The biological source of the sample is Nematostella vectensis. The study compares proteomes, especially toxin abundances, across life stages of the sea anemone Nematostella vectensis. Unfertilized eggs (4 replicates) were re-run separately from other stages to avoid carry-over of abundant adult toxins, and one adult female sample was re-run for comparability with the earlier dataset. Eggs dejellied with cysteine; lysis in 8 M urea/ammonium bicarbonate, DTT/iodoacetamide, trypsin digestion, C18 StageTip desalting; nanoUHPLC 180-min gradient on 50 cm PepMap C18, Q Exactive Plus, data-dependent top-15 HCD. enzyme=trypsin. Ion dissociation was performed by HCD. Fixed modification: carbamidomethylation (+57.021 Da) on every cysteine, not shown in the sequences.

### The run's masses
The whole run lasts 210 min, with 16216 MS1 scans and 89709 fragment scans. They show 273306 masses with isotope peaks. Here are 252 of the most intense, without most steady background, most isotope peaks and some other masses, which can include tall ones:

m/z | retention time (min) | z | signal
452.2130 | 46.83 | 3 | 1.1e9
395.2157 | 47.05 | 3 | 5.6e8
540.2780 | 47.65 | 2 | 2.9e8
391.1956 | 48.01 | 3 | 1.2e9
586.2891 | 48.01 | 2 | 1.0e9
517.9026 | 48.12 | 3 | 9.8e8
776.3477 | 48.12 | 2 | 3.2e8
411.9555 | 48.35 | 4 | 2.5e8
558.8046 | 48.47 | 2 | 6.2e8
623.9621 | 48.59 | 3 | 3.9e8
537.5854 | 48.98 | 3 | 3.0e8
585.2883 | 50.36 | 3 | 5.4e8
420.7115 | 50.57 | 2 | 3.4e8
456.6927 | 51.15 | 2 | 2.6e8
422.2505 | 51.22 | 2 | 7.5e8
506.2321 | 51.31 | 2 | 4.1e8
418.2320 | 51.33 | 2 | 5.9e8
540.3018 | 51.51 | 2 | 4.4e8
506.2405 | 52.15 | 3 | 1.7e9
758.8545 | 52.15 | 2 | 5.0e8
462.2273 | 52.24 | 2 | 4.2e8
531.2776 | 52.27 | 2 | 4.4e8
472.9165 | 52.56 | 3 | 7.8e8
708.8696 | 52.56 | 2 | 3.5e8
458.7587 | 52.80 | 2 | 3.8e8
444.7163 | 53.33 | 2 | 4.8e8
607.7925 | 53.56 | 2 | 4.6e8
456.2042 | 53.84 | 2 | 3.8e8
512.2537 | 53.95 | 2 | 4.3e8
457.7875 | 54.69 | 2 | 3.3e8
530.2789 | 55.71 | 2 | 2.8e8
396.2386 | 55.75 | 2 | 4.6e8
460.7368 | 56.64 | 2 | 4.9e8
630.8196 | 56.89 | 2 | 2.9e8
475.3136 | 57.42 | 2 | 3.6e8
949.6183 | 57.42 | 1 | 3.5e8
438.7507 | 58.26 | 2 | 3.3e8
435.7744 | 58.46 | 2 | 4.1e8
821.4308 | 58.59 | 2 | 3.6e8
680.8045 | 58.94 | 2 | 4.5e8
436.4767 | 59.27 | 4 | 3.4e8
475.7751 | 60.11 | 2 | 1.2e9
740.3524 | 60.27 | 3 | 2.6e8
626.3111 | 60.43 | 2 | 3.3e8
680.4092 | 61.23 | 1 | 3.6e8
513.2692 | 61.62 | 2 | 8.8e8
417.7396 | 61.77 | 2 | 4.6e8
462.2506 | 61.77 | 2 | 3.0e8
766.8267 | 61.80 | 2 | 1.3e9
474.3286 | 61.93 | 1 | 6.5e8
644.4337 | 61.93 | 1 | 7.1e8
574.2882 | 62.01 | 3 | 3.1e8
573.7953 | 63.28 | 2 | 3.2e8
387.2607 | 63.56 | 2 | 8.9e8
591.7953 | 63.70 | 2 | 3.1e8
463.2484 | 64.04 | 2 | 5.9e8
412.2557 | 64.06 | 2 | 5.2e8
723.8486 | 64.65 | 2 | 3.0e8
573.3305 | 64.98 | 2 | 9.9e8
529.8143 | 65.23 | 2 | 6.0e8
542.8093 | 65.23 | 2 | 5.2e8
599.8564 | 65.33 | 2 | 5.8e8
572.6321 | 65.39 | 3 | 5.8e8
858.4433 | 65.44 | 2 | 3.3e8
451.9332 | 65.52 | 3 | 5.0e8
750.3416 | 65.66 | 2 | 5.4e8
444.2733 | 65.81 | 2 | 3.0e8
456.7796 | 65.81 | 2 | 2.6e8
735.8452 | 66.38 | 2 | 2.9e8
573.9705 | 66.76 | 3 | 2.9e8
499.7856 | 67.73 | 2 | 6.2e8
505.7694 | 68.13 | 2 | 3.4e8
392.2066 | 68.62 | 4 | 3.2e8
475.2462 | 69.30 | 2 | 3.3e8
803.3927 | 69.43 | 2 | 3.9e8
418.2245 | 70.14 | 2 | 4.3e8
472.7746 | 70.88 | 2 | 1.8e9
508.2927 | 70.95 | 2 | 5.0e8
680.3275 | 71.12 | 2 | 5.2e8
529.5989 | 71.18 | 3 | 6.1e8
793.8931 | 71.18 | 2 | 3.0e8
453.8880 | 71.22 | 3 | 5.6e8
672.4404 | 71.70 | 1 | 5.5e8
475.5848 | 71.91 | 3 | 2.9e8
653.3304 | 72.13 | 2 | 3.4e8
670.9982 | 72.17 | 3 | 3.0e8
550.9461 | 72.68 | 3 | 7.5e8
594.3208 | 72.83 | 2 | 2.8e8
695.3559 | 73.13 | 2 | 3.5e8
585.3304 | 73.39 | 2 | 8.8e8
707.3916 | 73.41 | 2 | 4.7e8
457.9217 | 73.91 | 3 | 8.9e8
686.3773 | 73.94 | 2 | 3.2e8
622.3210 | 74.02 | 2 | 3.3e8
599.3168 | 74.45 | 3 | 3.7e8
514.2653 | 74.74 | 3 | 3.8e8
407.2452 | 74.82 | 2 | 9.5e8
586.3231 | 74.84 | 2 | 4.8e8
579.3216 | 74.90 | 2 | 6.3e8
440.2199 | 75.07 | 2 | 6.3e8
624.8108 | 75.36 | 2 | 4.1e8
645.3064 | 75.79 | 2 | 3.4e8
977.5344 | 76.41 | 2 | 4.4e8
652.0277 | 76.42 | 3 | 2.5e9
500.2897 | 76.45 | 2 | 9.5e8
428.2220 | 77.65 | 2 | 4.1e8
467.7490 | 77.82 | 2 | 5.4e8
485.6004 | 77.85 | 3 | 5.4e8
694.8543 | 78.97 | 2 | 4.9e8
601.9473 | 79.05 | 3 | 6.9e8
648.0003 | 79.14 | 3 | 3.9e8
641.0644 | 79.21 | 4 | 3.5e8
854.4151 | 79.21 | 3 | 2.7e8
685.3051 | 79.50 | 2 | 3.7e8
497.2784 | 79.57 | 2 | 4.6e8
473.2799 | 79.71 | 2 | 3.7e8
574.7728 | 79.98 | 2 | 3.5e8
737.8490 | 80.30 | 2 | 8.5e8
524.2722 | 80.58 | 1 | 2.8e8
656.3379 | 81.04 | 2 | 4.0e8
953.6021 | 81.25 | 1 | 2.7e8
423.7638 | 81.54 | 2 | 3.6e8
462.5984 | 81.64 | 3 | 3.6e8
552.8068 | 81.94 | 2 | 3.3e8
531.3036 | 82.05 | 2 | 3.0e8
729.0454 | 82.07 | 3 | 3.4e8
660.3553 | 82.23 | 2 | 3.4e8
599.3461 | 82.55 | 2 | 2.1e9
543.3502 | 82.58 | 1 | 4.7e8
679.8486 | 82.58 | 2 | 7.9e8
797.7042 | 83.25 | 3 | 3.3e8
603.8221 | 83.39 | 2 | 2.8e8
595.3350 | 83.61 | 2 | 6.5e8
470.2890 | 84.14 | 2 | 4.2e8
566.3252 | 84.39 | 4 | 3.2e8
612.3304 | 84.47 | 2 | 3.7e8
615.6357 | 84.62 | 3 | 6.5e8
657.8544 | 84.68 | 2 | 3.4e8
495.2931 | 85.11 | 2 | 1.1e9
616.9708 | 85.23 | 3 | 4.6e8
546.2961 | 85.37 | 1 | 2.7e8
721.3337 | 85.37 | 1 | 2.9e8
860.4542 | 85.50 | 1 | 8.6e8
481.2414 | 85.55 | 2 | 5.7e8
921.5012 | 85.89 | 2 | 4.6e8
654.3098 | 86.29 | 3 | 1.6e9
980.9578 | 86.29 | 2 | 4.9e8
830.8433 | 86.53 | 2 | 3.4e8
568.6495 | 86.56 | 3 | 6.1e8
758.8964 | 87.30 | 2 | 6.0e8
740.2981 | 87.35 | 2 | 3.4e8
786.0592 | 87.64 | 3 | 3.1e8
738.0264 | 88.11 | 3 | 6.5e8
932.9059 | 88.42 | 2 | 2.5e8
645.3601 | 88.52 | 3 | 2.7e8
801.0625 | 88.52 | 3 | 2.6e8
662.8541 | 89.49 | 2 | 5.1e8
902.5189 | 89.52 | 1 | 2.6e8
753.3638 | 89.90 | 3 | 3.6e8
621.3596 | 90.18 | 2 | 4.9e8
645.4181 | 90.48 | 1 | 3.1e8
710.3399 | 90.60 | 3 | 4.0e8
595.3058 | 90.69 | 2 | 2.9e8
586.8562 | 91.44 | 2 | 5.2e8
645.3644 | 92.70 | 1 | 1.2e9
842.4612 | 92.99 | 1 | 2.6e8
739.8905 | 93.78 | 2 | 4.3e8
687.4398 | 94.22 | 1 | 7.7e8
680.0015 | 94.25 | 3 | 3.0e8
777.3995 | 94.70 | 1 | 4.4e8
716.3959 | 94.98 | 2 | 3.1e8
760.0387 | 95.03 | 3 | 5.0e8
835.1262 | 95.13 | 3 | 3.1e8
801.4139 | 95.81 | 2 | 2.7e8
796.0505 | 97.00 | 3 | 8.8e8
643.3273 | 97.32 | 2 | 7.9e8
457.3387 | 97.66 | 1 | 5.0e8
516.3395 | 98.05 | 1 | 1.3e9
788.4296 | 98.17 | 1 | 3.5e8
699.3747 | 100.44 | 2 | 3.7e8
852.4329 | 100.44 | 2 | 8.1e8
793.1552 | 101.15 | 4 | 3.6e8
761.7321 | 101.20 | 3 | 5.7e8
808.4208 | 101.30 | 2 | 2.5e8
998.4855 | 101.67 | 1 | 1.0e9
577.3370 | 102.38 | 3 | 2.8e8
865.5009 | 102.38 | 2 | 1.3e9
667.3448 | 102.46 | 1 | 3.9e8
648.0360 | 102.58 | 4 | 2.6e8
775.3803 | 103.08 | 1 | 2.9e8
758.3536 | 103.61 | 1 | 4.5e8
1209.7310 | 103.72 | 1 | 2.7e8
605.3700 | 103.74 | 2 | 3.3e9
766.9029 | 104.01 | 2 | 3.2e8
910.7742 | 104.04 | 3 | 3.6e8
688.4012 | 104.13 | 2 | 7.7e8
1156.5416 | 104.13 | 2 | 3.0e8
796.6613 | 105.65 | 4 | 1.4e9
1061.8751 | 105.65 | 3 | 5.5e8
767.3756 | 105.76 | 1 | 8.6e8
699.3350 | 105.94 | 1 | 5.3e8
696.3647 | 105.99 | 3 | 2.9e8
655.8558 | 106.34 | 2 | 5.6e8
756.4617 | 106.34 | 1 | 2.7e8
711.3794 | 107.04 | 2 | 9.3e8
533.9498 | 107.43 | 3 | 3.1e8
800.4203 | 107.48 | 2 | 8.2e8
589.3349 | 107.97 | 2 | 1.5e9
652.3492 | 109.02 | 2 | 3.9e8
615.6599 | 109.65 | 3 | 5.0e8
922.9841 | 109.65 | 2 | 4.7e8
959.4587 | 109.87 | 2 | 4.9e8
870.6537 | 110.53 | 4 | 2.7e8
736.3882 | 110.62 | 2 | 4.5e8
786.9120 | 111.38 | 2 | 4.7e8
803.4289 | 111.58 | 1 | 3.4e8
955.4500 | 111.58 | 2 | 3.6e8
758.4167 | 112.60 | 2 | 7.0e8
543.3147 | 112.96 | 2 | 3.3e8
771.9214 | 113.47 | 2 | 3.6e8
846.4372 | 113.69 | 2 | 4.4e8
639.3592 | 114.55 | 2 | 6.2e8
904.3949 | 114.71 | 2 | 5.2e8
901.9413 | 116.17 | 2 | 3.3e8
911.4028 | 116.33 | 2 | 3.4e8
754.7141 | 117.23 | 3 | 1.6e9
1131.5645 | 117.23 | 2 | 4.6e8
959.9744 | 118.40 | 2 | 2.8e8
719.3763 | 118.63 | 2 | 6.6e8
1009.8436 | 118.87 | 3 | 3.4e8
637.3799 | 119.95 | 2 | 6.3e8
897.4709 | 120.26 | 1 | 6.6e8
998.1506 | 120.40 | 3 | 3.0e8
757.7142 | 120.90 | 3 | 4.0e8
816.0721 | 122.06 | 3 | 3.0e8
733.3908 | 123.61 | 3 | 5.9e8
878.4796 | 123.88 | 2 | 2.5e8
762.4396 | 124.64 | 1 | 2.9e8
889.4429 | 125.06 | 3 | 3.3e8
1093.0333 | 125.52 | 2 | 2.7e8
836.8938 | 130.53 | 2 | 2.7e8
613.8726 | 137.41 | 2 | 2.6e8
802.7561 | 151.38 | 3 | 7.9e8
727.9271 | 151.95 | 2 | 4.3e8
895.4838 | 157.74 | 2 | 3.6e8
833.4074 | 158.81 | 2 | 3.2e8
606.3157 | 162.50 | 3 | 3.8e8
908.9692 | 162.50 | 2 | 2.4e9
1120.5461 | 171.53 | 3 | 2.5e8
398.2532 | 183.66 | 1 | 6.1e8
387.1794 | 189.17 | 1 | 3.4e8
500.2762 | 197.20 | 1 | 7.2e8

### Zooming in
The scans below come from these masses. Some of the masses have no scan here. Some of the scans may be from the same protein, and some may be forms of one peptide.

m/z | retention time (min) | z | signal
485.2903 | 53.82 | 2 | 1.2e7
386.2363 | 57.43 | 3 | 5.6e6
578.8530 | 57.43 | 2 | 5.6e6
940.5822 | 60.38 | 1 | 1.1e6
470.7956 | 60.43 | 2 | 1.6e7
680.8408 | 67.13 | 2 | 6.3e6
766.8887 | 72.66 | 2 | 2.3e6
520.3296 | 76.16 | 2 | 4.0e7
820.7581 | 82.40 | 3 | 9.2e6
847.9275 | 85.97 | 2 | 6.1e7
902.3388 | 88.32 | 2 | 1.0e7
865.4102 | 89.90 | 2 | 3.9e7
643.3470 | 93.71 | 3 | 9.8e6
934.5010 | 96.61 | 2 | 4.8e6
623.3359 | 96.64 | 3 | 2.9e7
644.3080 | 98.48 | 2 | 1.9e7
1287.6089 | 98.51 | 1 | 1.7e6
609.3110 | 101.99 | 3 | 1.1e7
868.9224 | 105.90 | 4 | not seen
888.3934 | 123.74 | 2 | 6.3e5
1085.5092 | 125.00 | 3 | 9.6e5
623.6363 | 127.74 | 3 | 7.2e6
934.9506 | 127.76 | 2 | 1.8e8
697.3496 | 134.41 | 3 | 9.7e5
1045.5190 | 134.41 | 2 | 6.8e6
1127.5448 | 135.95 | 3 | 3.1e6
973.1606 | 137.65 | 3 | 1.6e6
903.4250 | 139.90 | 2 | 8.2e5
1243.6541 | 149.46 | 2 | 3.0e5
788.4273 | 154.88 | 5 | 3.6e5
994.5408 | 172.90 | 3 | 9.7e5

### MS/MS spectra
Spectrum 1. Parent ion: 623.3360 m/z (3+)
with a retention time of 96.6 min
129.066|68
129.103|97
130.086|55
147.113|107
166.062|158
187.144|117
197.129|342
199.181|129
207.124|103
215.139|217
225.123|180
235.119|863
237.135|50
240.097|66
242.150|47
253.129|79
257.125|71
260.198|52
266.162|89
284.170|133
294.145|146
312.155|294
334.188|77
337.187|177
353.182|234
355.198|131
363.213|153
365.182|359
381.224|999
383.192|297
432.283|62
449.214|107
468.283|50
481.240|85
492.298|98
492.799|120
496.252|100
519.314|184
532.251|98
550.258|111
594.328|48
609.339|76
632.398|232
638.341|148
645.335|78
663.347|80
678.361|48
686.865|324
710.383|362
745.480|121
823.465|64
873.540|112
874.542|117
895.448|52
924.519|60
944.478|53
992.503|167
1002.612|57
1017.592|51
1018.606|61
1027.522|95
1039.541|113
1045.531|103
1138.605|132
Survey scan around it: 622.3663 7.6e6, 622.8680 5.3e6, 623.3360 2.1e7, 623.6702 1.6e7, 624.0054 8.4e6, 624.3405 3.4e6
Ion assignments:
mz,ion
147.113,y(1) +K
284.170,y(2) +H
381.224,y(3) +P
496.252,y(4) +D
609.339,y(5) +I
710.383,y(6) +T
823.465,y(7) +I
924.519,y(8) +T
1039.541,y(9) +D
1138.605,y(10) +V
638.341,y(11)^2+ +H
225.123,b(2) +[Gln->pyro-Glu]-QL
312.155,b(3) +S
383.192,b(4) +A
944.478,b(9)
1045.531,b(10) +T
129.103,y(1)-18
130.086,y(1)-17
266.162,y(2)-18
363.213,y(3)-18
294.145,b(3)-18
365.182,b(4)-18
1027.522,b(10)-18
678.361,b(13)-17^2+
197.129,a(2)
355.198,a(4)
187.144,internal TI-28
207.124,internal PH-28
215.139,internal TI
235.119,internal PH
237.135,internal HV
334.188,internal PHV
449.214,internal PHVD
550.258,internal PHVDT
663.347,internal PHVDTI
Peptide: [Gln->pyro-Glu]-QLSAIPHVDTITIDPHK (0.99)
Source protein: Uncharacterized protein (NEMVEDRAFT_v1g70058, A7S7J4)

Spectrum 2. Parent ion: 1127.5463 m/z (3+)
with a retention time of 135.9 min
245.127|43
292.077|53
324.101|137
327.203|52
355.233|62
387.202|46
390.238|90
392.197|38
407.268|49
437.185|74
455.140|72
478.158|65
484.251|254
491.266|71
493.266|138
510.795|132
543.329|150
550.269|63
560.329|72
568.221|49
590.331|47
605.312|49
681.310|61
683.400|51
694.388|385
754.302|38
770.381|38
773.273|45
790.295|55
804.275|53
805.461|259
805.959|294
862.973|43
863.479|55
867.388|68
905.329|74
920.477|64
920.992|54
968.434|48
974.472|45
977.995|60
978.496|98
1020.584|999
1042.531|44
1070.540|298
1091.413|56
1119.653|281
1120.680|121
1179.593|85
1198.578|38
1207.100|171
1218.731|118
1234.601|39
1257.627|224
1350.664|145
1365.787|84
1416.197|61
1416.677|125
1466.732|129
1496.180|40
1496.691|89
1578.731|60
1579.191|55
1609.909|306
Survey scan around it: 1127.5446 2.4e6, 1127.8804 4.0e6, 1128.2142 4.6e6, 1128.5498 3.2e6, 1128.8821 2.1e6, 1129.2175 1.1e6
Ion assignments:
mz,ion
387.202,y(3) +PDR
484.251,y(4) +P
694.388,y(6) +PL
1020.584,y(9) +PTK
510.795,y(9)^2+
1119.653,y(10) +V
560.329,y(10)^2+
1218.731,y(11) +V
1365.787,y(12) +F
683.400,y(12)^2+
1609.909,y(14) +PF
805.461,y(14)^2+
862.973,y(15)^2+ +D
920.477,y(16)^2+ +D
977.995,y(17)^2+ +D
1070.540,y(19)^2+ +GQ
390.238,b(3) +LLY
550.269,b(4) +C
245.127,internal PF
292.077,internal CM
324.101,internal YC
327.203,internal PTK
392.197,internal PFF
437.185,internal LYC
491.266,internal PFFV
590.331,internal PFFVV
805.959,y(14)^2+ 13C
863.479,y(15)^2+ 13C
978.496,y(17)^2+ 13C
Peptide: LLYCLWTCMGQDDDPFFVVPTKPLPPDR (0.99)
Source protein: Uncharacterized protein (NEMVEDRAFT_v1g70058, A7S7J4)

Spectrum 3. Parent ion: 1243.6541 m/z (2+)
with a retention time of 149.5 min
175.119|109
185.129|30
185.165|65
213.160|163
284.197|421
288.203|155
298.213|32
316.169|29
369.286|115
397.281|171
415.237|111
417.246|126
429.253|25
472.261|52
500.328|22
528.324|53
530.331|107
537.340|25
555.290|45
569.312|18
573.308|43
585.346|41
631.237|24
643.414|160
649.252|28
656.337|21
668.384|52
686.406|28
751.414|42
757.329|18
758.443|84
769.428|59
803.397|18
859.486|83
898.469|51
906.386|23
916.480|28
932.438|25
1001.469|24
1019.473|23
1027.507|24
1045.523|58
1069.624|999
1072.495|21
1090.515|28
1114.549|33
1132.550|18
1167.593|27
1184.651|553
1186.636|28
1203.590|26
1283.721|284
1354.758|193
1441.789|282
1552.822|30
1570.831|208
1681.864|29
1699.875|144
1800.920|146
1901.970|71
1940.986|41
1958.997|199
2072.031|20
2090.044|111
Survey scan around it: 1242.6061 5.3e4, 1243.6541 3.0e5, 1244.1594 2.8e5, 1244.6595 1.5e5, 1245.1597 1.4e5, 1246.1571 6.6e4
Ion assignments:
mz,ion
175.119,y(1) +R
288.203,y(2) +L
417.246,y(3) +E
530.331,y(4) +L
643.414,y(5) +I
758.443,y(6) +D
859.486,y(7) +T
1069.624,y(9) +PL
1184.651,y(10) +D
1283.721,y(11) +V
1354.758,y(12) +A
1441.789,y(13) +S
1570.831,y(14) +E
1699.875,y(15) +E
1800.920,y(16) +T
1901.970,y(17) +T
1958.997,y(18) +G
2090.044,y(19) +M
213.160,b(2) +VI
284.197,b(3) +A
397.281,b(4) +I
528.324,b(5) +M
585.346,b(6) +G
916.480,b(9) +TTE
1045.523,b(10) +E
1132.550,b(11) +S
1203.590,b(12) +A
1552.822,y(14)-18
1681.864,y(15)-18
1940.986,y(18)-18
2072.031,y(19)-18
668.384,b(7)-18
769.428,b(8)-18
898.469,b(9)-18
1027.507,b(10)-18
1114.549,b(11)-18
185.165,a(2)
369.286,a(4)
500.328,a(5)
185.129,internal IA
298.213,internal IAI
316.169,internal AIM
429.253,internal IAIM
Peptide: VIAIMGTTEESAVDPLTDILELR (0.99)
Source protein: Uncharacterized protein (NEMVEDRAFT_v1g70058, A7S7J4)

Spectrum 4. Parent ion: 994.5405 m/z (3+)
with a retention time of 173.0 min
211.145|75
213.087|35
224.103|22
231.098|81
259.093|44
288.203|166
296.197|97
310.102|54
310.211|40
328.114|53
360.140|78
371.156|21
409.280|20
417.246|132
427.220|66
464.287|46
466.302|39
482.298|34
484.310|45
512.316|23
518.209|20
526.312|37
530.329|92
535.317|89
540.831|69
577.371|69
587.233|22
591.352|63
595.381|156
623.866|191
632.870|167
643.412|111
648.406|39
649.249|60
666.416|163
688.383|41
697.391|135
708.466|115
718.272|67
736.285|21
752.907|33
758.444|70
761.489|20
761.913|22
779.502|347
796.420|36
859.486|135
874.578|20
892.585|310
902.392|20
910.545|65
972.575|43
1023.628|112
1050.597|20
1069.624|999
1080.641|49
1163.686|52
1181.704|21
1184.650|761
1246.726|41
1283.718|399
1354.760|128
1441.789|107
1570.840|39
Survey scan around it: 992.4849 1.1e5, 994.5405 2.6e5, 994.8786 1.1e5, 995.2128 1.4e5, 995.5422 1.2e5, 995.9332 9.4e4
Compared with scan 3, the neutral mass is about 495.31 Da heavier. Shared peaks include that scan's y(6), y(7), y(9), y(10), y(11), y(12), y(13) and y(14). Shifted by that mass: scan 3's b(2) to 708.466 (b(7) here), b(3) to 779.502 (b(8) here), b(4) to 892.585 (b(9) here), b(5) to 1023.628 (b(10) here), b(6) to 1080.641 (b(11) here).
Ion assignments:
mz,ion
288.203,y(2) +LR
417.246,y(3) +E
530.329,y(4) +L
643.412,y(5) +I
758.444,y(6) +D
859.486,y(7) +T
972.575,y(8) +L
1069.624,y(9) +P
535.317,y(9)^2+
1184.650,y(10) +D
1283.718,y(11) +V
1354.760,y(12) +A
1441.789,y(13) +S
1570.840,y(14) +E
211.145,b(2) +IP
310.211,b(3) +V
409.280,b(4) +V
595.381,b(6) +SV
708.466,b(7) +I
779.502,b(8) +A
892.585,b(9) +I
1023.628,b(10) +M
1080.641,b(11) +G
1181.704,b(12) +T
512.316,y(4)-18
526.312,y(9)-18^2+
577.371,b(6)-18
761.489,b(8)-18
874.578,b(9)-18
1163.686,b(12)-18
213.087,internal DP
231.098,internal TE
259.093,internal EE
296.197,internal PVV
360.140,internal TEE
427.220,internal DPLT
482.298,internal PVVSV
Peptide: IPVVSVIAIMGTTEESAVDPLTDILELR (0.99)
Source protein: Uncharacterized protein (NEMVEDRAFT_v1g70058, A7S7J4)

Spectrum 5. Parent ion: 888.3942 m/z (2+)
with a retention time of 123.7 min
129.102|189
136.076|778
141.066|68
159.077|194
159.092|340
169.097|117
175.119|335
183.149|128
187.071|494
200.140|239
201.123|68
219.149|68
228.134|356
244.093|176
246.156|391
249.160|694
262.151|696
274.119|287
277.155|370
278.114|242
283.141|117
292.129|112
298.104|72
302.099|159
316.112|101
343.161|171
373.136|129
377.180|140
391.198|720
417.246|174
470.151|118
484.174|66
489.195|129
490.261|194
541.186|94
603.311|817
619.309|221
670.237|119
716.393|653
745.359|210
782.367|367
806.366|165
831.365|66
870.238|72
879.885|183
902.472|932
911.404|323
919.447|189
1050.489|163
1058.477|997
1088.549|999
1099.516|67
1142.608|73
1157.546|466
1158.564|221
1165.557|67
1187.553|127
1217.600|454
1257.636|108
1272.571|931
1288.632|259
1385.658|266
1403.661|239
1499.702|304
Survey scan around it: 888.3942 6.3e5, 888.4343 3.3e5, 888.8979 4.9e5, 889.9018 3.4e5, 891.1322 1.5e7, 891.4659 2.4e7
Ion assignments:
mz,ion
175.119,y(1) +R
417.246,y(3) +LE
603.311,y(5) +GE
716.393,y(6) +L
902.472,y(7) +W
1088.549,y(8) +W
1217.600,y(9) +E
1288.632,y(10) +A
1403.661,y(11) +D
187.071,b(2) +GE
244.093,b(3) +G
373.136,b(4) +E
1385.658,y(11)-18
470.151,b(5)-18
541.186,b(6)-18
670.237,b(7)-18
159.077,a(2)
879.885,prec-17^2+
298.104,internal EGE-18
302.099,internal GED
316.112,internal EGE
159.092,imm W
Peptide: GEGEDAEWWLGELER (0.99)
Source protein: Uncharacterized protein (NEMVEDRAFT_v1g127054, A7SQ28)

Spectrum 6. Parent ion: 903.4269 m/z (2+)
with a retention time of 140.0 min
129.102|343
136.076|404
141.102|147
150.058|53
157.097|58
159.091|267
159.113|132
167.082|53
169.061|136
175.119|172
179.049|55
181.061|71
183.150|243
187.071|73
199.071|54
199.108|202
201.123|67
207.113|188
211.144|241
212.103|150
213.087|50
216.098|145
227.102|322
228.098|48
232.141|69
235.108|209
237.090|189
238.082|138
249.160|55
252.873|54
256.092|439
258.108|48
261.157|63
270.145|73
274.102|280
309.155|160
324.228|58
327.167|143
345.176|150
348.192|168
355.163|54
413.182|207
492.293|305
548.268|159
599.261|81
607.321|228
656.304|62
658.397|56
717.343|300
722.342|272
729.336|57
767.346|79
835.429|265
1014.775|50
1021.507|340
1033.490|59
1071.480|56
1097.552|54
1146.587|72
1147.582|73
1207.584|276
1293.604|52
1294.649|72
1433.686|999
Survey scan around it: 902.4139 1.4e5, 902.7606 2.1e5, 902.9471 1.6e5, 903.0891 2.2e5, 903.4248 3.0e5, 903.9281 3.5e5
Ion assignments:
mz,ion
175.119,y(1) +R
232.141,y(2) +G
492.293,y(4) +FI
607.321,y(5) +D
722.342,y(6) +D
835.429,y(7) +I
1021.507,y(8) +W
1207.584,y(9) +W
1433.686,y(11) +PE
717.343,y(11)^2+
187.071,b(2) +EG
274.102,b(3) +S
599.261,b(6) +VPE
169.061,b(2)-18
256.092,b(3)-18
355.163,b(4)-18
767.346,b(7)-18
199.108,internal PE-28
227.102,internal PE
261.157,internal FI
413.182,internal PEW
159.091,imm W
Peptide: EGSVPEWWIDDFIGR (0.99)
Source protein: FZ domain-containing protein (NEMVEDRAFT_v1g246995, A7SRT2)

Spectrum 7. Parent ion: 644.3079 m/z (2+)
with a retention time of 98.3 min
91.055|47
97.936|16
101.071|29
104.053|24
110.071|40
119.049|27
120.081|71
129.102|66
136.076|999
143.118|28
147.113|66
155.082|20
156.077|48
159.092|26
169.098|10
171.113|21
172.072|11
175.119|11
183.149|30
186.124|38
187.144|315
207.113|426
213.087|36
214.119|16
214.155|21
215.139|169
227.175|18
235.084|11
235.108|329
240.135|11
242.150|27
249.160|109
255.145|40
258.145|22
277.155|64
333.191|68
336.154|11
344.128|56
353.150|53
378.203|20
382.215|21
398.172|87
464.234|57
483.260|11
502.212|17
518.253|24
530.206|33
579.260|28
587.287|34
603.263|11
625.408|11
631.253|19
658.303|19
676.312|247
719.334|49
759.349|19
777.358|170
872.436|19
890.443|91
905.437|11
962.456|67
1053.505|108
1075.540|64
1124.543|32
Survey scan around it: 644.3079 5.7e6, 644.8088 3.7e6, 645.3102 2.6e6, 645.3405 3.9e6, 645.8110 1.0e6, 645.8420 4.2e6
Ion assignments:
mz,ion
147.113,y(1) +K
333.191,y(2) +W
464.234,y(3) +M
579.260,y(4) +D
676.312,y(5) +P
777.358,y(6) +T
890.443,y(7) +L
1053.505,y(8) +Y
1124.543,y(9) +A
235.108,b(2) +YA
398.172,b(3) +Y
129.102,y(1)-18
658.303,y(5)-18
759.349,y(6)-18
872.436,y(7)-18
518.253,y(8)-18^2+
207.113,a(2)
187.144,internal LT-28
213.087,internal PD
215.139,internal LT
249.160,internal YL-28
277.155,internal YL
344.128,internal PDM
378.203,internal YLT
530.206,internal PDMW
104.053,imm M
136.076,imm Y
159.092,imm W
Peptide: YAYLTPDMWK (0.99)
Source protein: Small ribosomal subunit protein uS5 (NEMVEDRAFT_v1g178799, A7RJJ7)

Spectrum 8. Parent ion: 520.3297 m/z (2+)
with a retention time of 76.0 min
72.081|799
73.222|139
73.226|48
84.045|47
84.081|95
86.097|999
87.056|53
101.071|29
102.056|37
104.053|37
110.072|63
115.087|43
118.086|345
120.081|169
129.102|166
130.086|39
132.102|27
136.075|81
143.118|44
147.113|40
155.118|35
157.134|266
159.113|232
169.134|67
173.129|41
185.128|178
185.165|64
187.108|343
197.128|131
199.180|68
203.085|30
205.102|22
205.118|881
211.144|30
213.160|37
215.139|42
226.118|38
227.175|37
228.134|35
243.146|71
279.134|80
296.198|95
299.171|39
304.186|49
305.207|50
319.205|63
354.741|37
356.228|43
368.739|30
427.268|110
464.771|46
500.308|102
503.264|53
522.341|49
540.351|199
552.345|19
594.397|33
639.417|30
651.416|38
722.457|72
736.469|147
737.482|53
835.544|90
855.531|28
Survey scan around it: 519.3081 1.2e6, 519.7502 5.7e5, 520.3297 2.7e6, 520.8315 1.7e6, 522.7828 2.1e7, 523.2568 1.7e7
Ion assignments:
mz,ion
118.086,y(1) +V
205.118,y(2) +S
304.186,y(3) +V
500.308,y(5) +PV
855.531,y(8) +NKI
185.128,b(2) +LA
299.171,b(3) +N
427.268,b(4) +K
540.351,b(5) +I
319.205,b(6)^2+ +P
736.469,b(7) +V
368.739,b(7)^2+
835.544,b(8) +V
187.108,y(2)-18
522.341,b(5)-18
157.134,a(2)
169.134,internal PV-28
197.128,internal PV
211.144,internal IP
243.146,internal NK
296.198,internal PVV
356.228,internal NKI
72.081,imm V
84.081,imm K-17
86.097,imm L/I
87.056,imm N
Peptide: LANKIPVVSV (0.99)
Source protein: Uncharacterized protein (NEMVEDRAFT_v1g70058, A7S7J4)

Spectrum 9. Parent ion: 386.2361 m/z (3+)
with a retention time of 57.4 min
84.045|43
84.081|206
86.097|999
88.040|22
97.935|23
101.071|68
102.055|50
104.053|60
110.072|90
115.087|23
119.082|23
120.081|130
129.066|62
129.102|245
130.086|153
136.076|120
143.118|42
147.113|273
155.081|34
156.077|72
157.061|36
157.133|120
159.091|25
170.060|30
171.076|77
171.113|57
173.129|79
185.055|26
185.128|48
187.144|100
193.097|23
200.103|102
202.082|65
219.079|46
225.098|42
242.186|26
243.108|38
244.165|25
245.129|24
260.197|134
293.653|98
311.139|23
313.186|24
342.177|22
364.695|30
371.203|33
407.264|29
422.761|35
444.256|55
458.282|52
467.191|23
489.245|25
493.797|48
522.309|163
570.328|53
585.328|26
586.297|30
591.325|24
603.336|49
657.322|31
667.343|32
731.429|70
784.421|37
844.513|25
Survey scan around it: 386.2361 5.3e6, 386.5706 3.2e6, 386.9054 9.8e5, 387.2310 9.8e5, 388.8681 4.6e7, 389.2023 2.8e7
Ion assignments:
mz,ion
147.113,y(1) +K
260.197,y(2) +L
603.336,y(5) +DEV
731.429,y(6) +K
844.513,y(7) +L
422.761,y(7)^2+
458.282,y(8)^2+ +A
493.797,y(9)^2+ +A
522.309,y(10)^2+ +G
171.113,b(2) +LG
313.186,b(4) +AA
129.102,y(1)-18
130.086,y(1)-17
242.186,y(2)-18
585.328,y(5)-18
143.118,a(2)
101.071,internal GA-28
129.066,internal GA
157.133,internal AL-28
185.128,internal AL
200.103,internal GAA
84.045,imm E-18
84.081,imm K-17
86.097,imm L/I
88.040,imm D
102.055,imm E
Peptide: LGAALKDEVLK (0.99)
Source protein: Small ribosomal subunit protein uS5 (NEMVEDRAFT_v1g178799, A7RJJ7)

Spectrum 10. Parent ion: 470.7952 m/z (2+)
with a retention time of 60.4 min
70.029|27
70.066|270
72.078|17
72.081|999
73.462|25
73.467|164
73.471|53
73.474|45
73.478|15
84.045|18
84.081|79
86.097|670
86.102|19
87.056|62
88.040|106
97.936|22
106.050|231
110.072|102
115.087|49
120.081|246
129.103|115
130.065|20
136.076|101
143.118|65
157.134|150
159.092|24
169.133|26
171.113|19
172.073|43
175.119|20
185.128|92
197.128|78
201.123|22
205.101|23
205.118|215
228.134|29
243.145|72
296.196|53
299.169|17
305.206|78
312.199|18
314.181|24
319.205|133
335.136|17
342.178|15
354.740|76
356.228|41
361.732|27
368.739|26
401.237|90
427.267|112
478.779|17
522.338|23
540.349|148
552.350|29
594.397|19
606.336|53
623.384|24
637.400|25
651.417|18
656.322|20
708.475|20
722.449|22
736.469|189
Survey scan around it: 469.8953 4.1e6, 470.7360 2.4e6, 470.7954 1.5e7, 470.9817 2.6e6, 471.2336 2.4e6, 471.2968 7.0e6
Relative to scan 8, the neutral mass is about 99.07 Da lighter. Recurring here: scan 8's b(2), b(3), b(4), b(5), b(6)^2+, b(7) and b(7)^2+. Moved by the same mass: scan 8's y(2) to 106.050 (y(1) here), y(3) to 205.118 (y(2) here), y(5) to 401.237 (y(4) here).
Ion assignments:
mz,ion
106.050,y(1) +S
205.118,y(2) +V
401.237,y(4) +PV
185.128,b(2) +LA
299.169,b(3) +N
427.267,b(4) +K
540.349,b(5) +I
637.400,b(6) +P
319.205,b(6)^2+
736.469,b(7) +V
368.739,b(7)^2+
88.040,y(1)-18
522.338,b(5)-18
157.134,a(2)
708.475,a(7)
169.133,internal PV-28
197.128,internal PV
243.145,internal NK
296.196,internal PVV
314.181,internal ANK
356.228,internal NKI
70.066,imm P
72.081,imm V
84.081,imm K-17
86.097,imm L/I
87.056,imm N
Peptide: LANKIPVVS (0.99)
Source protein: Uncharacterized protein (NEMVEDRAFT_v1g70058, A7S7J4)

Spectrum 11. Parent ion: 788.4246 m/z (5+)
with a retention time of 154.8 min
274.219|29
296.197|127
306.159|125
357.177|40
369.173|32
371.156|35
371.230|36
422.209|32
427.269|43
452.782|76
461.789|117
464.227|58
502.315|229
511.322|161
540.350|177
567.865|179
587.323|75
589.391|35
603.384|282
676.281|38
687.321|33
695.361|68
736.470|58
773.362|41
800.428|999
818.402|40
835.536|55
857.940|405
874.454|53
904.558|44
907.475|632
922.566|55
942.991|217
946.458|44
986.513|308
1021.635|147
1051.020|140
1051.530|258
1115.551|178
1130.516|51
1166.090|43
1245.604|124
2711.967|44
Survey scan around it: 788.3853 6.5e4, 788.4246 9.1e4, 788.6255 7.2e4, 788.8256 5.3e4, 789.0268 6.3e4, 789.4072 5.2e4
Compared with scan 8, the neutral mass is about 2898.44 Da heavier. Shared peaks include that scan's b(4), b(5), b(7) and b(8).
Ion assignments:
mz,ion
306.159,y(2) +MR
587.323,y(9)^2+
695.361,y(11)^2+ +TD
800.428,y(13)^2+ +PL
857.940,y(14)^2+ +D
907.475,y(15)^2+ +V
942.991,y(16)^2+ +A
986.513,y(17)^2+ +S
1051.020,y(18)^2+ +E
1115.551,y(19)^2+ +E
1166.090,y(20)^2+ +T
427.269,b(4)
540.350,b(5) +I
736.470,b(7) +PV
835.536,b(8) +V
922.566,b(9) +S
461.789,b(9)^2+
1021.635,b(10) +V
511.322,b(10)^2+
567.865,b(11)^2+ +I
603.384,b(12)^2+ +A
904.558,b(9)-18
452.782,b(9)-18^2+
502.315,b(10)-18^2+
296.197,internal PVV
371.230,internal SVIA
1051.530,y(18)^2+ 13C
Peptide: LANKIPVVSVIAIMGTTEESAVDPLTDILELRNEMR (0.99)
Source protein: Uncharacterized protein (NEMVEDRAFT_v1g70058, A7S7J4)

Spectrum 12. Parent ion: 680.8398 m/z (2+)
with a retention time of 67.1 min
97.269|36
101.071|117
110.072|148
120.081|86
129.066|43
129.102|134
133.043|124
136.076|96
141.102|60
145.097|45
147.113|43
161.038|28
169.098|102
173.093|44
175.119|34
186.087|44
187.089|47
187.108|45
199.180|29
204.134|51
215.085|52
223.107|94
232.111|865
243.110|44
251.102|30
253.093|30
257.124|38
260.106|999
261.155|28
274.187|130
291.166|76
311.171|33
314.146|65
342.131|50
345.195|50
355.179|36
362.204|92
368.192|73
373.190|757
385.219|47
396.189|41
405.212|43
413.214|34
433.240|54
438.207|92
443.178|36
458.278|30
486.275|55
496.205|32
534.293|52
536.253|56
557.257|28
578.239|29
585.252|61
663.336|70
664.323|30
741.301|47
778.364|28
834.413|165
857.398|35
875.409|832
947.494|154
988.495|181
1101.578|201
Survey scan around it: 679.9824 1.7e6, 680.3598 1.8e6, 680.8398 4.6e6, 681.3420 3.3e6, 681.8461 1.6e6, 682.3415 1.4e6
Ion assignments:
mz,ion
147.113,y(1) +K
204.134,y(2) +G
291.166,y(3) +S
362.204,y(4) +A
433.240,y(5) +A
534.293,y(6) +T
663.336,y(7) +E
778.364,y(8) +D
875.409,y(9) +P
438.207,y(9)^2+
988.495,y(10) +L
1101.578,y(11) +L
260.106,b(2) +CV
373.190,b(3) +L
486.275,b(4) +L
129.102,y(1)-18
187.108,y(2)-17
857.398,y(9)-18
355.179,b(3)-18
133.043,a(1)
232.111,a(2)
345.195,a(3)
458.278,a(4)
145.097,internal TA-28
173.093,internal TA
342.131,internal PDE
443.178,internal PDET
585.252,internal PDETAA
Peptide: CVLLPDETAASGK (0.99)
Source protein: FZ domain-containing protein (NEMVEDRAFT_v1g246995, A7SRT2)

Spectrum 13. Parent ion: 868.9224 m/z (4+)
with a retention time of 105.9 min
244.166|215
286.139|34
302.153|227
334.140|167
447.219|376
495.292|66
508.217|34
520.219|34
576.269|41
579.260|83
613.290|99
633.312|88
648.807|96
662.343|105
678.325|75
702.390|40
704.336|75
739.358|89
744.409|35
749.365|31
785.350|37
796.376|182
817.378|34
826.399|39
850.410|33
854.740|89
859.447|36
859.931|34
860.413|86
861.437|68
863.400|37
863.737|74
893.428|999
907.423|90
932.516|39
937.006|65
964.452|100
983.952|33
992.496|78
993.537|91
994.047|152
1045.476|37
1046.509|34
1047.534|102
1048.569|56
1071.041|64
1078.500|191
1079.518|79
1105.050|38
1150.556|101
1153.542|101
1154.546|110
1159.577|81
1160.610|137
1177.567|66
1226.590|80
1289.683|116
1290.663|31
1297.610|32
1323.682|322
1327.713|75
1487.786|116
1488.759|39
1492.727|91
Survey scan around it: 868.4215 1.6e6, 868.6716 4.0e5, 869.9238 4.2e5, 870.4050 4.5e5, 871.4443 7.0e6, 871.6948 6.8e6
Ion assignments:
mz,ion
739.358,y(6)
796.376,y(7) +G
893.428,y(8) +P
447.219,y(8)^2+
1153.542,y(10) +PY
983.952,y(17)^2+
1159.577,b(21)^2+
495.292,b(5)-18
1487.786,b(14)-17
861.437,b(16)-17^2+
1071.041,b(20)-17^2+
508.217,internal AICY
1154.546,y(10) 13C
Peptide: QLSAIPHVDTITIDPHKSGFCPYPGGAICYR picked at isotope +2 (0.55)
Source protein: Uncharacterized protein (NEMVEDRAFT_v1g70058, A7S7J4), if the peptide is right

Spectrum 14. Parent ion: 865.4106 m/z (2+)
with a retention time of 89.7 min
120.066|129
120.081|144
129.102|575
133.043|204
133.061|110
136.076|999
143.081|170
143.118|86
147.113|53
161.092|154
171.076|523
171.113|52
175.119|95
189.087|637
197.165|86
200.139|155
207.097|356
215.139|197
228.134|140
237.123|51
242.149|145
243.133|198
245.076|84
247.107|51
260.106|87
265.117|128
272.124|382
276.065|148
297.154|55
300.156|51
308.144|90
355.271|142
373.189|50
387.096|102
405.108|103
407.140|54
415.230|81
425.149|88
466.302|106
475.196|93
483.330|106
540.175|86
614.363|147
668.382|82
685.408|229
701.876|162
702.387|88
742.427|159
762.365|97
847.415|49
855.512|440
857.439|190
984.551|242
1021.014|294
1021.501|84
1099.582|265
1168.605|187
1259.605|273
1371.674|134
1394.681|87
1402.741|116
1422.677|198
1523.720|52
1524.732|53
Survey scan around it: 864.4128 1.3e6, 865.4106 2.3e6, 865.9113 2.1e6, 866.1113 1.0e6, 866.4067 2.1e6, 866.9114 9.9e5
Ion assignments:
mz,ion
120.066,y(1) +T
207.097,y(2) +S
308.144,y(3) +T
355.271,b(3) +KLL
483.330,b(4) +Q
614.363,b(5) +M
685.408,b(6) +A
742.427,b(7) +G
855.512,b(8) +I
984.551,b(9) +E
1099.582,b(10) +D
1259.605,b(11) +C
1422.677,b(12) +Y
1523.720,b(13) +T
762.365,b(13)^2+
189.087,y(2)-18
466.302,b(4)-17
668.382,b(6)-17
1394.681,a(12)
143.118,internal GI-28
171.113,internal GI
215.139,internal IE-28
237.123,internal YT-28
242.149,internal LQ
243.133,internal IE
245.076,internal ED
247.107,internal YT-18
260.106,internal QM
265.117,internal YT
276.065,internal DC
300.156,internal GIE
373.189,internal LQM
387.096,internal EDC-18
405.108,internal EDC
407.140,internal CYT-18
425.149,internal CYT
540.175,internal DCYT
133.043,imm C(cam)
136.076,imm Y
1524.732,b(13) 13C
Peptide: KLLQMAGIEDCYTST (0.99)
Source protein: Small ribosomal subunit protein uS5 (NEMVEDRAFT_v1g178799, A7RJJ7)

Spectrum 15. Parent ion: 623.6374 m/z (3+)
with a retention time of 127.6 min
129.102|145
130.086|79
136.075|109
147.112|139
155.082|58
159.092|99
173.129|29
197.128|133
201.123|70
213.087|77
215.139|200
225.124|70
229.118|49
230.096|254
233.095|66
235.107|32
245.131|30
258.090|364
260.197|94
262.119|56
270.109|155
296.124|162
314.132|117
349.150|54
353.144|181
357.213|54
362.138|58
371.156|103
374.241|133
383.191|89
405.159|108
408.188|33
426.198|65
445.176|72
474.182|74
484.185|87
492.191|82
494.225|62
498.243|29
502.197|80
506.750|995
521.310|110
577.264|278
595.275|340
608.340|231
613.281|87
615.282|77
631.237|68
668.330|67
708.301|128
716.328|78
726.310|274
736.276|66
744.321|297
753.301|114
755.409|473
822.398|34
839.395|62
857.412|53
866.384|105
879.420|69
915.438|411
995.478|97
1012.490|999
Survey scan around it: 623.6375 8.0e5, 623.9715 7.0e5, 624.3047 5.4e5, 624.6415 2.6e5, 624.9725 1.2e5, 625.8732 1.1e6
Ion assignments:
mz,ion
147.112,y(1) +K
260.197,y(2) +L
374.241,y(3) +N
521.310,y(4) +F
608.340,y(5) +S
755.409,y(6) +F
915.438,y(7) +C
1012.490,y(8) +P
506.750,y(8)^2+
613.281,b(6)
744.321,b(7) +M
857.412,b(8) +I
129.102,y(1)-18
130.086,y(1)-17
357.213,y(3)-17
995.478,y(8)-17
498.243,y(8)-17^2+
225.124,b(2)-18
494.225,b(5)-18
595.275,b(6)-18
726.310,b(7)-18
839.395,b(8)-18
215.139,a(2)
716.328,a(7)
155.082,internal GP
213.087,internal PD
230.096,internal PC-28
233.095,internal TM
235.107,internal FS
245.131,internal MI
258.090,internal PC
262.119,internal FN
270.109,internal GPD
296.124,internal PDT-18
314.132,internal PDT
349.150,internal SFN
371.156,internal GPDT
383.191,internal IGPD
405.159,internal PCF
445.176,internal PDTM
492.191,internal PCFS
753.301,internal PCFSFN
Peptide: EIGPDTMIPCFSFNLK (0.99)
Source protein: Uncharacterized protein (NEMVEDRAFT_v1g70058, A7S7J4)

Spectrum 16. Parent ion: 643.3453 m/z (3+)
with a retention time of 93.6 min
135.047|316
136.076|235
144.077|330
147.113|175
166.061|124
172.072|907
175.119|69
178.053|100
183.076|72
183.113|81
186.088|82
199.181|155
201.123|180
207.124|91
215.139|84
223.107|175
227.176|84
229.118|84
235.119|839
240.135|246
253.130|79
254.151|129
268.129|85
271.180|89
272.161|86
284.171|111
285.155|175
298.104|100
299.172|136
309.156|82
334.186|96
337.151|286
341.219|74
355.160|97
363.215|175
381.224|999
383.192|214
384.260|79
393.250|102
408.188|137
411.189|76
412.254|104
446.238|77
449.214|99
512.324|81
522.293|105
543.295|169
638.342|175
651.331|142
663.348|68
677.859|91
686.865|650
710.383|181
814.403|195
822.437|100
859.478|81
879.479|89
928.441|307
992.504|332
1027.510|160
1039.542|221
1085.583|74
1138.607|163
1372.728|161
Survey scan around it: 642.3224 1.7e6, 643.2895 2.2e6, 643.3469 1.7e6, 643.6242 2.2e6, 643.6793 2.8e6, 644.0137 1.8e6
Against scan 1, the neutral mass is about 60.03 Da heavier. The peaks in common include that scan's y(1), y(2), y(3), y(6), y(9), y(10) and y(11)^2+. Shifted by that mass: scan 1's b(2) to 285.155.
Ion assignments:
mz,ion
147.113,y(1) +K
284.171,y(2) +H
381.224,y(3) +P
710.383,y(6) +TID
1039.542,y(9) +DTI
1138.607,y(10) +V
638.342,y(11)^2+ +H
1372.728,y(12) +P
686.865,y(12)^2+
822.437,y(15)^2+ +SAI
172.072,b(1) +[Carbamyl]-Q
285.155,b(2) +L
363.215,y(3)-18
677.859,y(12)-18^2+
268.129,b(2)-17
355.160,b(3)-17
144.077,a(1)
254.151,internal LSA-18
272.161,internal LSA
334.186,internal PHV
449.214,internal PHVD
663.348,internal PHVDTI
Peptide: [Carbamyl]-QLSAIPHVDTITIDPHK (0.85)
Source protein: Uncharacterized protein (NEMVEDRAFT_v1g70058, A7S7J4)

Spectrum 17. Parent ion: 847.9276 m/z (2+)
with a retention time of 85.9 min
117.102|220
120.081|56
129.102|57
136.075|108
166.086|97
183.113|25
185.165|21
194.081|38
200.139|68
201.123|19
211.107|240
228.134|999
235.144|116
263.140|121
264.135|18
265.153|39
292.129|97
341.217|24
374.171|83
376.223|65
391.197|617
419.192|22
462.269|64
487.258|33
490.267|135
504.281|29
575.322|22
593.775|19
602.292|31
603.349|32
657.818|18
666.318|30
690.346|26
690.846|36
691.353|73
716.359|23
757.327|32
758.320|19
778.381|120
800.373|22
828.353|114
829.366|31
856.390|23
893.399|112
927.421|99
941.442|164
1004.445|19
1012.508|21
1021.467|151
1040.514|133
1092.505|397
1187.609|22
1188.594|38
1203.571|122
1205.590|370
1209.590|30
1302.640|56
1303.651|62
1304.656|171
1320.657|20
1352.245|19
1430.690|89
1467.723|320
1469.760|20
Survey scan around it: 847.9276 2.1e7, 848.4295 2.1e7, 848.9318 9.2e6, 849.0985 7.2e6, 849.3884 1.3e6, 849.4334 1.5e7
Ion assignments: none
Peptide: no confident match

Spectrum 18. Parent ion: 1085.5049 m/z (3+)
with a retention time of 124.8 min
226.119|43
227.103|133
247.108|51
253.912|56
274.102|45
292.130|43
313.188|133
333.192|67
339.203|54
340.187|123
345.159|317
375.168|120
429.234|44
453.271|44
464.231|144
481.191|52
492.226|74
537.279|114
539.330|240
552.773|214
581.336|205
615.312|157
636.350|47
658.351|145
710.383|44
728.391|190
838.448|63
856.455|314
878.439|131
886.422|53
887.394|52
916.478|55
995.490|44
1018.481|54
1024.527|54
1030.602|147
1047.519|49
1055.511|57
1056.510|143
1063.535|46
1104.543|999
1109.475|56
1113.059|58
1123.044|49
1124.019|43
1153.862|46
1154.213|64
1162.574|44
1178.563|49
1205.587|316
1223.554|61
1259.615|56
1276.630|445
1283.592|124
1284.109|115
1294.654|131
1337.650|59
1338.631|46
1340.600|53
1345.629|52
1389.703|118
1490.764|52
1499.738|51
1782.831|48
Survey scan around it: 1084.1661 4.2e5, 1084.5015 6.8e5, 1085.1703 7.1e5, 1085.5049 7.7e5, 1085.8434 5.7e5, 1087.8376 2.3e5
Ion assignments:
mz,ion
537.279,y(4)
636.350,y(5) +V
878.439,y(7) +NQ
1104.543,y(9) +PE
552.773,y(9)^2+
1205.587,y(10) +T
1276.630,y(11) +A
1389.703,y(12) +I
1490.764,y(13) +T
345.159,b(3) +MVN
492.226,b(4) +F
1259.615,y(11)-17
464.231,a(4)
Peptide: MVNFPFCENLGYQYTIATPENQVQAYR picked at isotope +1 (0.45); or MVNFPFCEN[Deamidated]LGYQYTIATPENQVQAYR (0.30); or MVNFPFCENLGYQ[Deamidated]YTIATPENQVQAYR (0.10)
Either deamidation, or the instrument picked a heavier isotope.
Source protein: FZ domain-containing protein (NEMVEDRAFT_v1g246995, A7SRT2)

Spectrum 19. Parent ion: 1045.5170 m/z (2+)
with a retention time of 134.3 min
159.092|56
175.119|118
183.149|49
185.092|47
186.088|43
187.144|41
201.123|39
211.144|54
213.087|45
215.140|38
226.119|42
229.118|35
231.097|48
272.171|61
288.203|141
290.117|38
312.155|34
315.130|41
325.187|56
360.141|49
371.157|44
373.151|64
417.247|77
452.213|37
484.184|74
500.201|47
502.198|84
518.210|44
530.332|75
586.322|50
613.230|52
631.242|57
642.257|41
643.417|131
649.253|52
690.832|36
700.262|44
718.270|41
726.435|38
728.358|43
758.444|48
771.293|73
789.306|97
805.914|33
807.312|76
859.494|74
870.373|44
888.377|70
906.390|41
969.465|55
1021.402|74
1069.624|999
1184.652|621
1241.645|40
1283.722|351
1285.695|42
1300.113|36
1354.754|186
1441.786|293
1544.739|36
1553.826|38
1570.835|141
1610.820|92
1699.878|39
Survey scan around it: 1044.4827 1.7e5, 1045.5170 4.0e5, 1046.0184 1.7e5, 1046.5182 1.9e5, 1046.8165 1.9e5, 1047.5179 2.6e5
Relative to scan 3, the neutral mass is about 396.27 Da lighter. The peaks in common include that scan's y(7), y(9), y(10), y(11), y(12), y(13), y(14) and y(15). Shifted by that mass: scan 3's b(10) to 649.253 (b(6) here), b(12) to 807.312 (b(8) here).
Ion assignments:
mz,ion
175.119,y(1) +R
288.203,y(2) +L
417.247,y(3) +E
530.332,y(4) +L
643.417,y(5) +I
758.444,y(6) +D
859.494,y(7) +T
1069.624,y(9) +PL
1184.652,y(10) +D
1283.722,y(11) +V
1354.754,y(12) +A
1441.786,y(13) +S
1570.835,y(14) +E
1699.878,y(15) +E
290.117,b(3) +MGT
649.253,b(6) +TEE
807.312,b(8) +SA
906.390,b(9) +V
1021.402,b(10) +D
1553.826,y(14)-17
373.151,b(4)-18
502.198,b(5)-18
631.242,b(6)-18
718.270,b(7)-18
789.306,b(8)-18
888.377,b(9)-18
183.149,internal PL-28
185.092,internal DP-28
187.144,internal LT-28
201.123,internal DI-28
211.144,internal PL
213.087,internal DP
215.140,internal LT
229.118,internal DI
231.097,internal TE
312.155,internal VDP
360.141,internal TEE
Peptide: MGTTEESAVDPLTDILELR (0.99)
Source protein: Uncharacterized protein (NEMVEDRAFT_v1g70058, A7S7J4)

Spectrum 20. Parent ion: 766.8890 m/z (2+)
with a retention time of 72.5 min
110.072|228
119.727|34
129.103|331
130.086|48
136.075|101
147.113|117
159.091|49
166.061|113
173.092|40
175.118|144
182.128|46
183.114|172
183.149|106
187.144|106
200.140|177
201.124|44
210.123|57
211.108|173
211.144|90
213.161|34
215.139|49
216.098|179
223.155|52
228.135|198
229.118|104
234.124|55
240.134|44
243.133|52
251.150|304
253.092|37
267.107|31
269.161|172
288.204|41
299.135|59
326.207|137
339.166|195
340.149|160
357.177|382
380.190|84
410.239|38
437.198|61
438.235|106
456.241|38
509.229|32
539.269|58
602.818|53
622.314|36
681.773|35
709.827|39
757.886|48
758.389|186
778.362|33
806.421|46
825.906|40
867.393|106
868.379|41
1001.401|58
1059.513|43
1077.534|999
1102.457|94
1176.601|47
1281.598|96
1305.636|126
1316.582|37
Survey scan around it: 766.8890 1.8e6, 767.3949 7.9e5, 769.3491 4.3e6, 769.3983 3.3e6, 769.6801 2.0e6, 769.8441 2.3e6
Ion assignments:
mz,ion
147.113,y(1) +K
1077.534,y(9)
539.269,y(9)^2+
1176.601,y(10) +V
1305.636,y(11) +E
228.135,b(2) +NL
357.177,b(3) +E
456.241,b(4) +V
129.103,y(1)-18
130.086,y(1)-17
1059.513,y(9)-18
210.123,b(2)-18
211.108,b(2)-17
339.166,b(3)-18
340.149,b(3)-17
438.235,b(4)-18
200.140,a(2)
757.886,prec-18^2+
758.389,prec-17^2+
173.092,internal AT
201.124,internal EV-28
215.139,internal LE-28
229.118,internal EV
243.133,internal LE
Peptide: NLEVATDENIRMK (0.65)
Source protein: Cytovec (I7FRP5), if the peptide is right

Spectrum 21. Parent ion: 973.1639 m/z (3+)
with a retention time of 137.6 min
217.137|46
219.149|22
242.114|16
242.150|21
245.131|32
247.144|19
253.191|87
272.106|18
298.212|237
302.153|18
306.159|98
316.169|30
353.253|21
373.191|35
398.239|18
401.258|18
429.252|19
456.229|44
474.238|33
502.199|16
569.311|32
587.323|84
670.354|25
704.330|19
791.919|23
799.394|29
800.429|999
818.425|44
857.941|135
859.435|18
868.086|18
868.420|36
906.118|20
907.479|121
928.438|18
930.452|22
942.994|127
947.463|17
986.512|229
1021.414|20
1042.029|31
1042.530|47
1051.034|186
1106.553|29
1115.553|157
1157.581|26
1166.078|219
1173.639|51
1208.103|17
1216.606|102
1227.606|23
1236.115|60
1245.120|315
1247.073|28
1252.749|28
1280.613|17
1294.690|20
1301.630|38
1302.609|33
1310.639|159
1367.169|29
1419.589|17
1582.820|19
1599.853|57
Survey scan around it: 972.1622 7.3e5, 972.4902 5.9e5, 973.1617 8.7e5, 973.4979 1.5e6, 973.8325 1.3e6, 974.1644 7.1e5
Relative to scan 11, this peptide measures about 1020.62 Da lighter. Recurring here: that scan's y(13)^2+, y(14)^2+, y(15)^2+, y(16)^2+, y(17)^2+, y(18)^2+, y(19)^2+ and y(20)^2+.
Ion assignments:
mz,ion
306.159,y(2) +MR
818.425,y(6)
947.463,y(7) +E
474.238,y(7)^2+
1173.639,y(9) +IL
1599.853,y(13)
800.429,y(13)^2+
857.941,y(14)^2+ +D
907.479,y(15)^2+ +V
942.994,y(16)^2+ +A
986.512,y(17)^2+ +S
1051.034,y(18)^2+ +E
1115.553,y(19)^2+ +E
1166.078,y(20)^2+ +T
1216.606,y(21)^2+ +T
1245.120,y(22)^2+ +G
1310.639,y(23)^2+ +M
1367.169,y(24)^2+ +I
298.212,b(3) +IAI
429.252,b(4) +M
587.323,b(6) +GT
930.452,y(7)-17
1582.820,y(13)-17
791.919,y(13)-17^2+
1042.029,y(18)-18^2+
1106.553,y(19)-18^2+
1236.115,y(22)-18^2+
1301.630,y(23)-18^2+
569.311,b(6)-18
670.354,b(7)-18
799.394,b(8)-18
928.438,b(9)-18
401.258,a(4)
217.137,internal IM-28
245.131,internal IM
302.153,internal IMG
316.169,internal AIM
373.191,internal AIMG
1042.530,y(18)-18^2+ 13C
Peptide: IAIMGTTEESAVDPLTDILELRNEMR (0.99)
Source protein: Uncharacterized protein (NEMVEDRAFT_v1g70058, A7S7J4)

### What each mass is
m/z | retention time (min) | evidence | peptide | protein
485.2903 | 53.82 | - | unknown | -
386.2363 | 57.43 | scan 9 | LGAALKDEVLK | Small ribosomal subunit protein uS5 (A7RJJ7)
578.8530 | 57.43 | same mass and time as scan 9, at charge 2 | LGAALKDEVLK | Small ribosomal subunit protein uS5 (A7RJJ7)
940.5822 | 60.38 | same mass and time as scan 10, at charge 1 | LANKIPVVS | Uncharacterized protein (A7S7J4)
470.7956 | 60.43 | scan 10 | LANKIPVVS | Uncharacterized protein (A7S7J4)
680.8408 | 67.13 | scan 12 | CVLLPDETAASGK | FZ domain-containing protein (A7SRT2)
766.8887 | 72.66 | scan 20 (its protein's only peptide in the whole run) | NLEVATDENIRMK (uncertain) | Cytovec (I7FRP5), if the peptide is right (rests on one peptide)
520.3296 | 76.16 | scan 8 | LANKIPVVSV | Uncharacterized protein (A7S7J4)
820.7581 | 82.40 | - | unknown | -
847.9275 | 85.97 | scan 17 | unknown | -
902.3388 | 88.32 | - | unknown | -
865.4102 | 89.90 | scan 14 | KLLQMAGIEDCYTST | Small ribosomal subunit protein uS5 (A7RJJ7)
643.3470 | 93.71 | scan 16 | [Carbamyl]-QLSAIPHVDTITIDPHK | Uncharacterized protein (A7S7J4)
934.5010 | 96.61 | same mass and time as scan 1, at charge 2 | [Gln->pyro-Glu]-QLSAIPHVDTITIDPHK | Uncharacterized protein (A7S7J4)
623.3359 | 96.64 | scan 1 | [Gln->pyro-Glu]-QLSAIPHVDTITIDPHK | Uncharacterized protein (A7S7J4)
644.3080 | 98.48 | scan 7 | YAYLTPDMWK | Small ribosomal subunit protein uS5 (A7RJJ7)
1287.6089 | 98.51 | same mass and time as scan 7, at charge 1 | YAYLTPDMWK | Small ribosomal subunit protein uS5 (A7RJJ7)
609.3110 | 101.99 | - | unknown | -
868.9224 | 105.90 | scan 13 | QLSAIPHVDTITIDPHKSGFCPYPGGAICYR picked at isotope +2 (uncertain) | Uncharacterized protein (A7S7J4), if the peptide is right
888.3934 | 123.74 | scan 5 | GEGEDAEWWLGELER | Uncharacterized protein (A7SQ28)
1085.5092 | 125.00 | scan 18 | MVNFPFCENLGYQYTIATPENQVQAYR picked at isotope +1 (uncertain) | FZ domain-containing protein (A7SRT2)
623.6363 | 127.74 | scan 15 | EIGPDTMIPCFSFNLK | Uncharacterized protein (A7S7J4)
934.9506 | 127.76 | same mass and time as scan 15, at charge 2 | EIGPDTMIPCFSFNLK | Uncharacterized protein (A7S7J4)
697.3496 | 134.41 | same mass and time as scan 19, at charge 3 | MGTTEESAVDPLTDILELR | Uncharacterized protein (A7S7J4)
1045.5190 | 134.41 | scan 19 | MGTTEESAVDPLTDILELR | Uncharacterized protein (A7S7J4)
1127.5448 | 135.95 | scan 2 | LLYCLWTCMGQDDDPFFVVPTKPLPPDR | Uncharacterized protein (A7S7J4)
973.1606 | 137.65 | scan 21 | IAIMGTTEESAVDPLTDILELRNEMR | Uncharacterized protein (A7S7J4)
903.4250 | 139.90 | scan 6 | EGSVPEWWIDDFIGR | FZ domain-containing protein (A7SRT2)
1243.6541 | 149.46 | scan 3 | VIAIMGTTEESAVDPLTDILELR | Uncharacterized protein (A7S7J4)
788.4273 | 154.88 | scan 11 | LANKIPVVSVIAIMGTTEESAVDPLTDILELRNEMR | Uncharacterized protein (A7S7J4)
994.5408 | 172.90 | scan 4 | IPVVSVIAIMGTTEESAVDPLTDILELR | Uncharacterized protein (A7S7J4)

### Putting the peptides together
- Scans 1, 2, 3, 4, 8, 10, 11, 15, 16, 19 and 21: 10 peptides of Uncharacterized protein (NEMVEDRAFT_v1g70058, A7S7J4). These scans cover residues 334-369, 421-437, 518-545 and 584-599 of its 600 residues. Scan 13 may belong here too.
- Scans 6, 12 and 18: 3 peptides of FZ domain-containing protein (NEMVEDRAFT_v1g246995, A7SRT2). These scans cover residues 114-141 and 167-193 of its 306 residues.
- Scans 7, 9 and 14: 3 peptides of Small ribosomal subunit protein uS5 (NEMVEDRAFT_v1g178799, A7RJJ7). These scans cover residues 82-92, 196-210 and 232-241 of its 288 residues.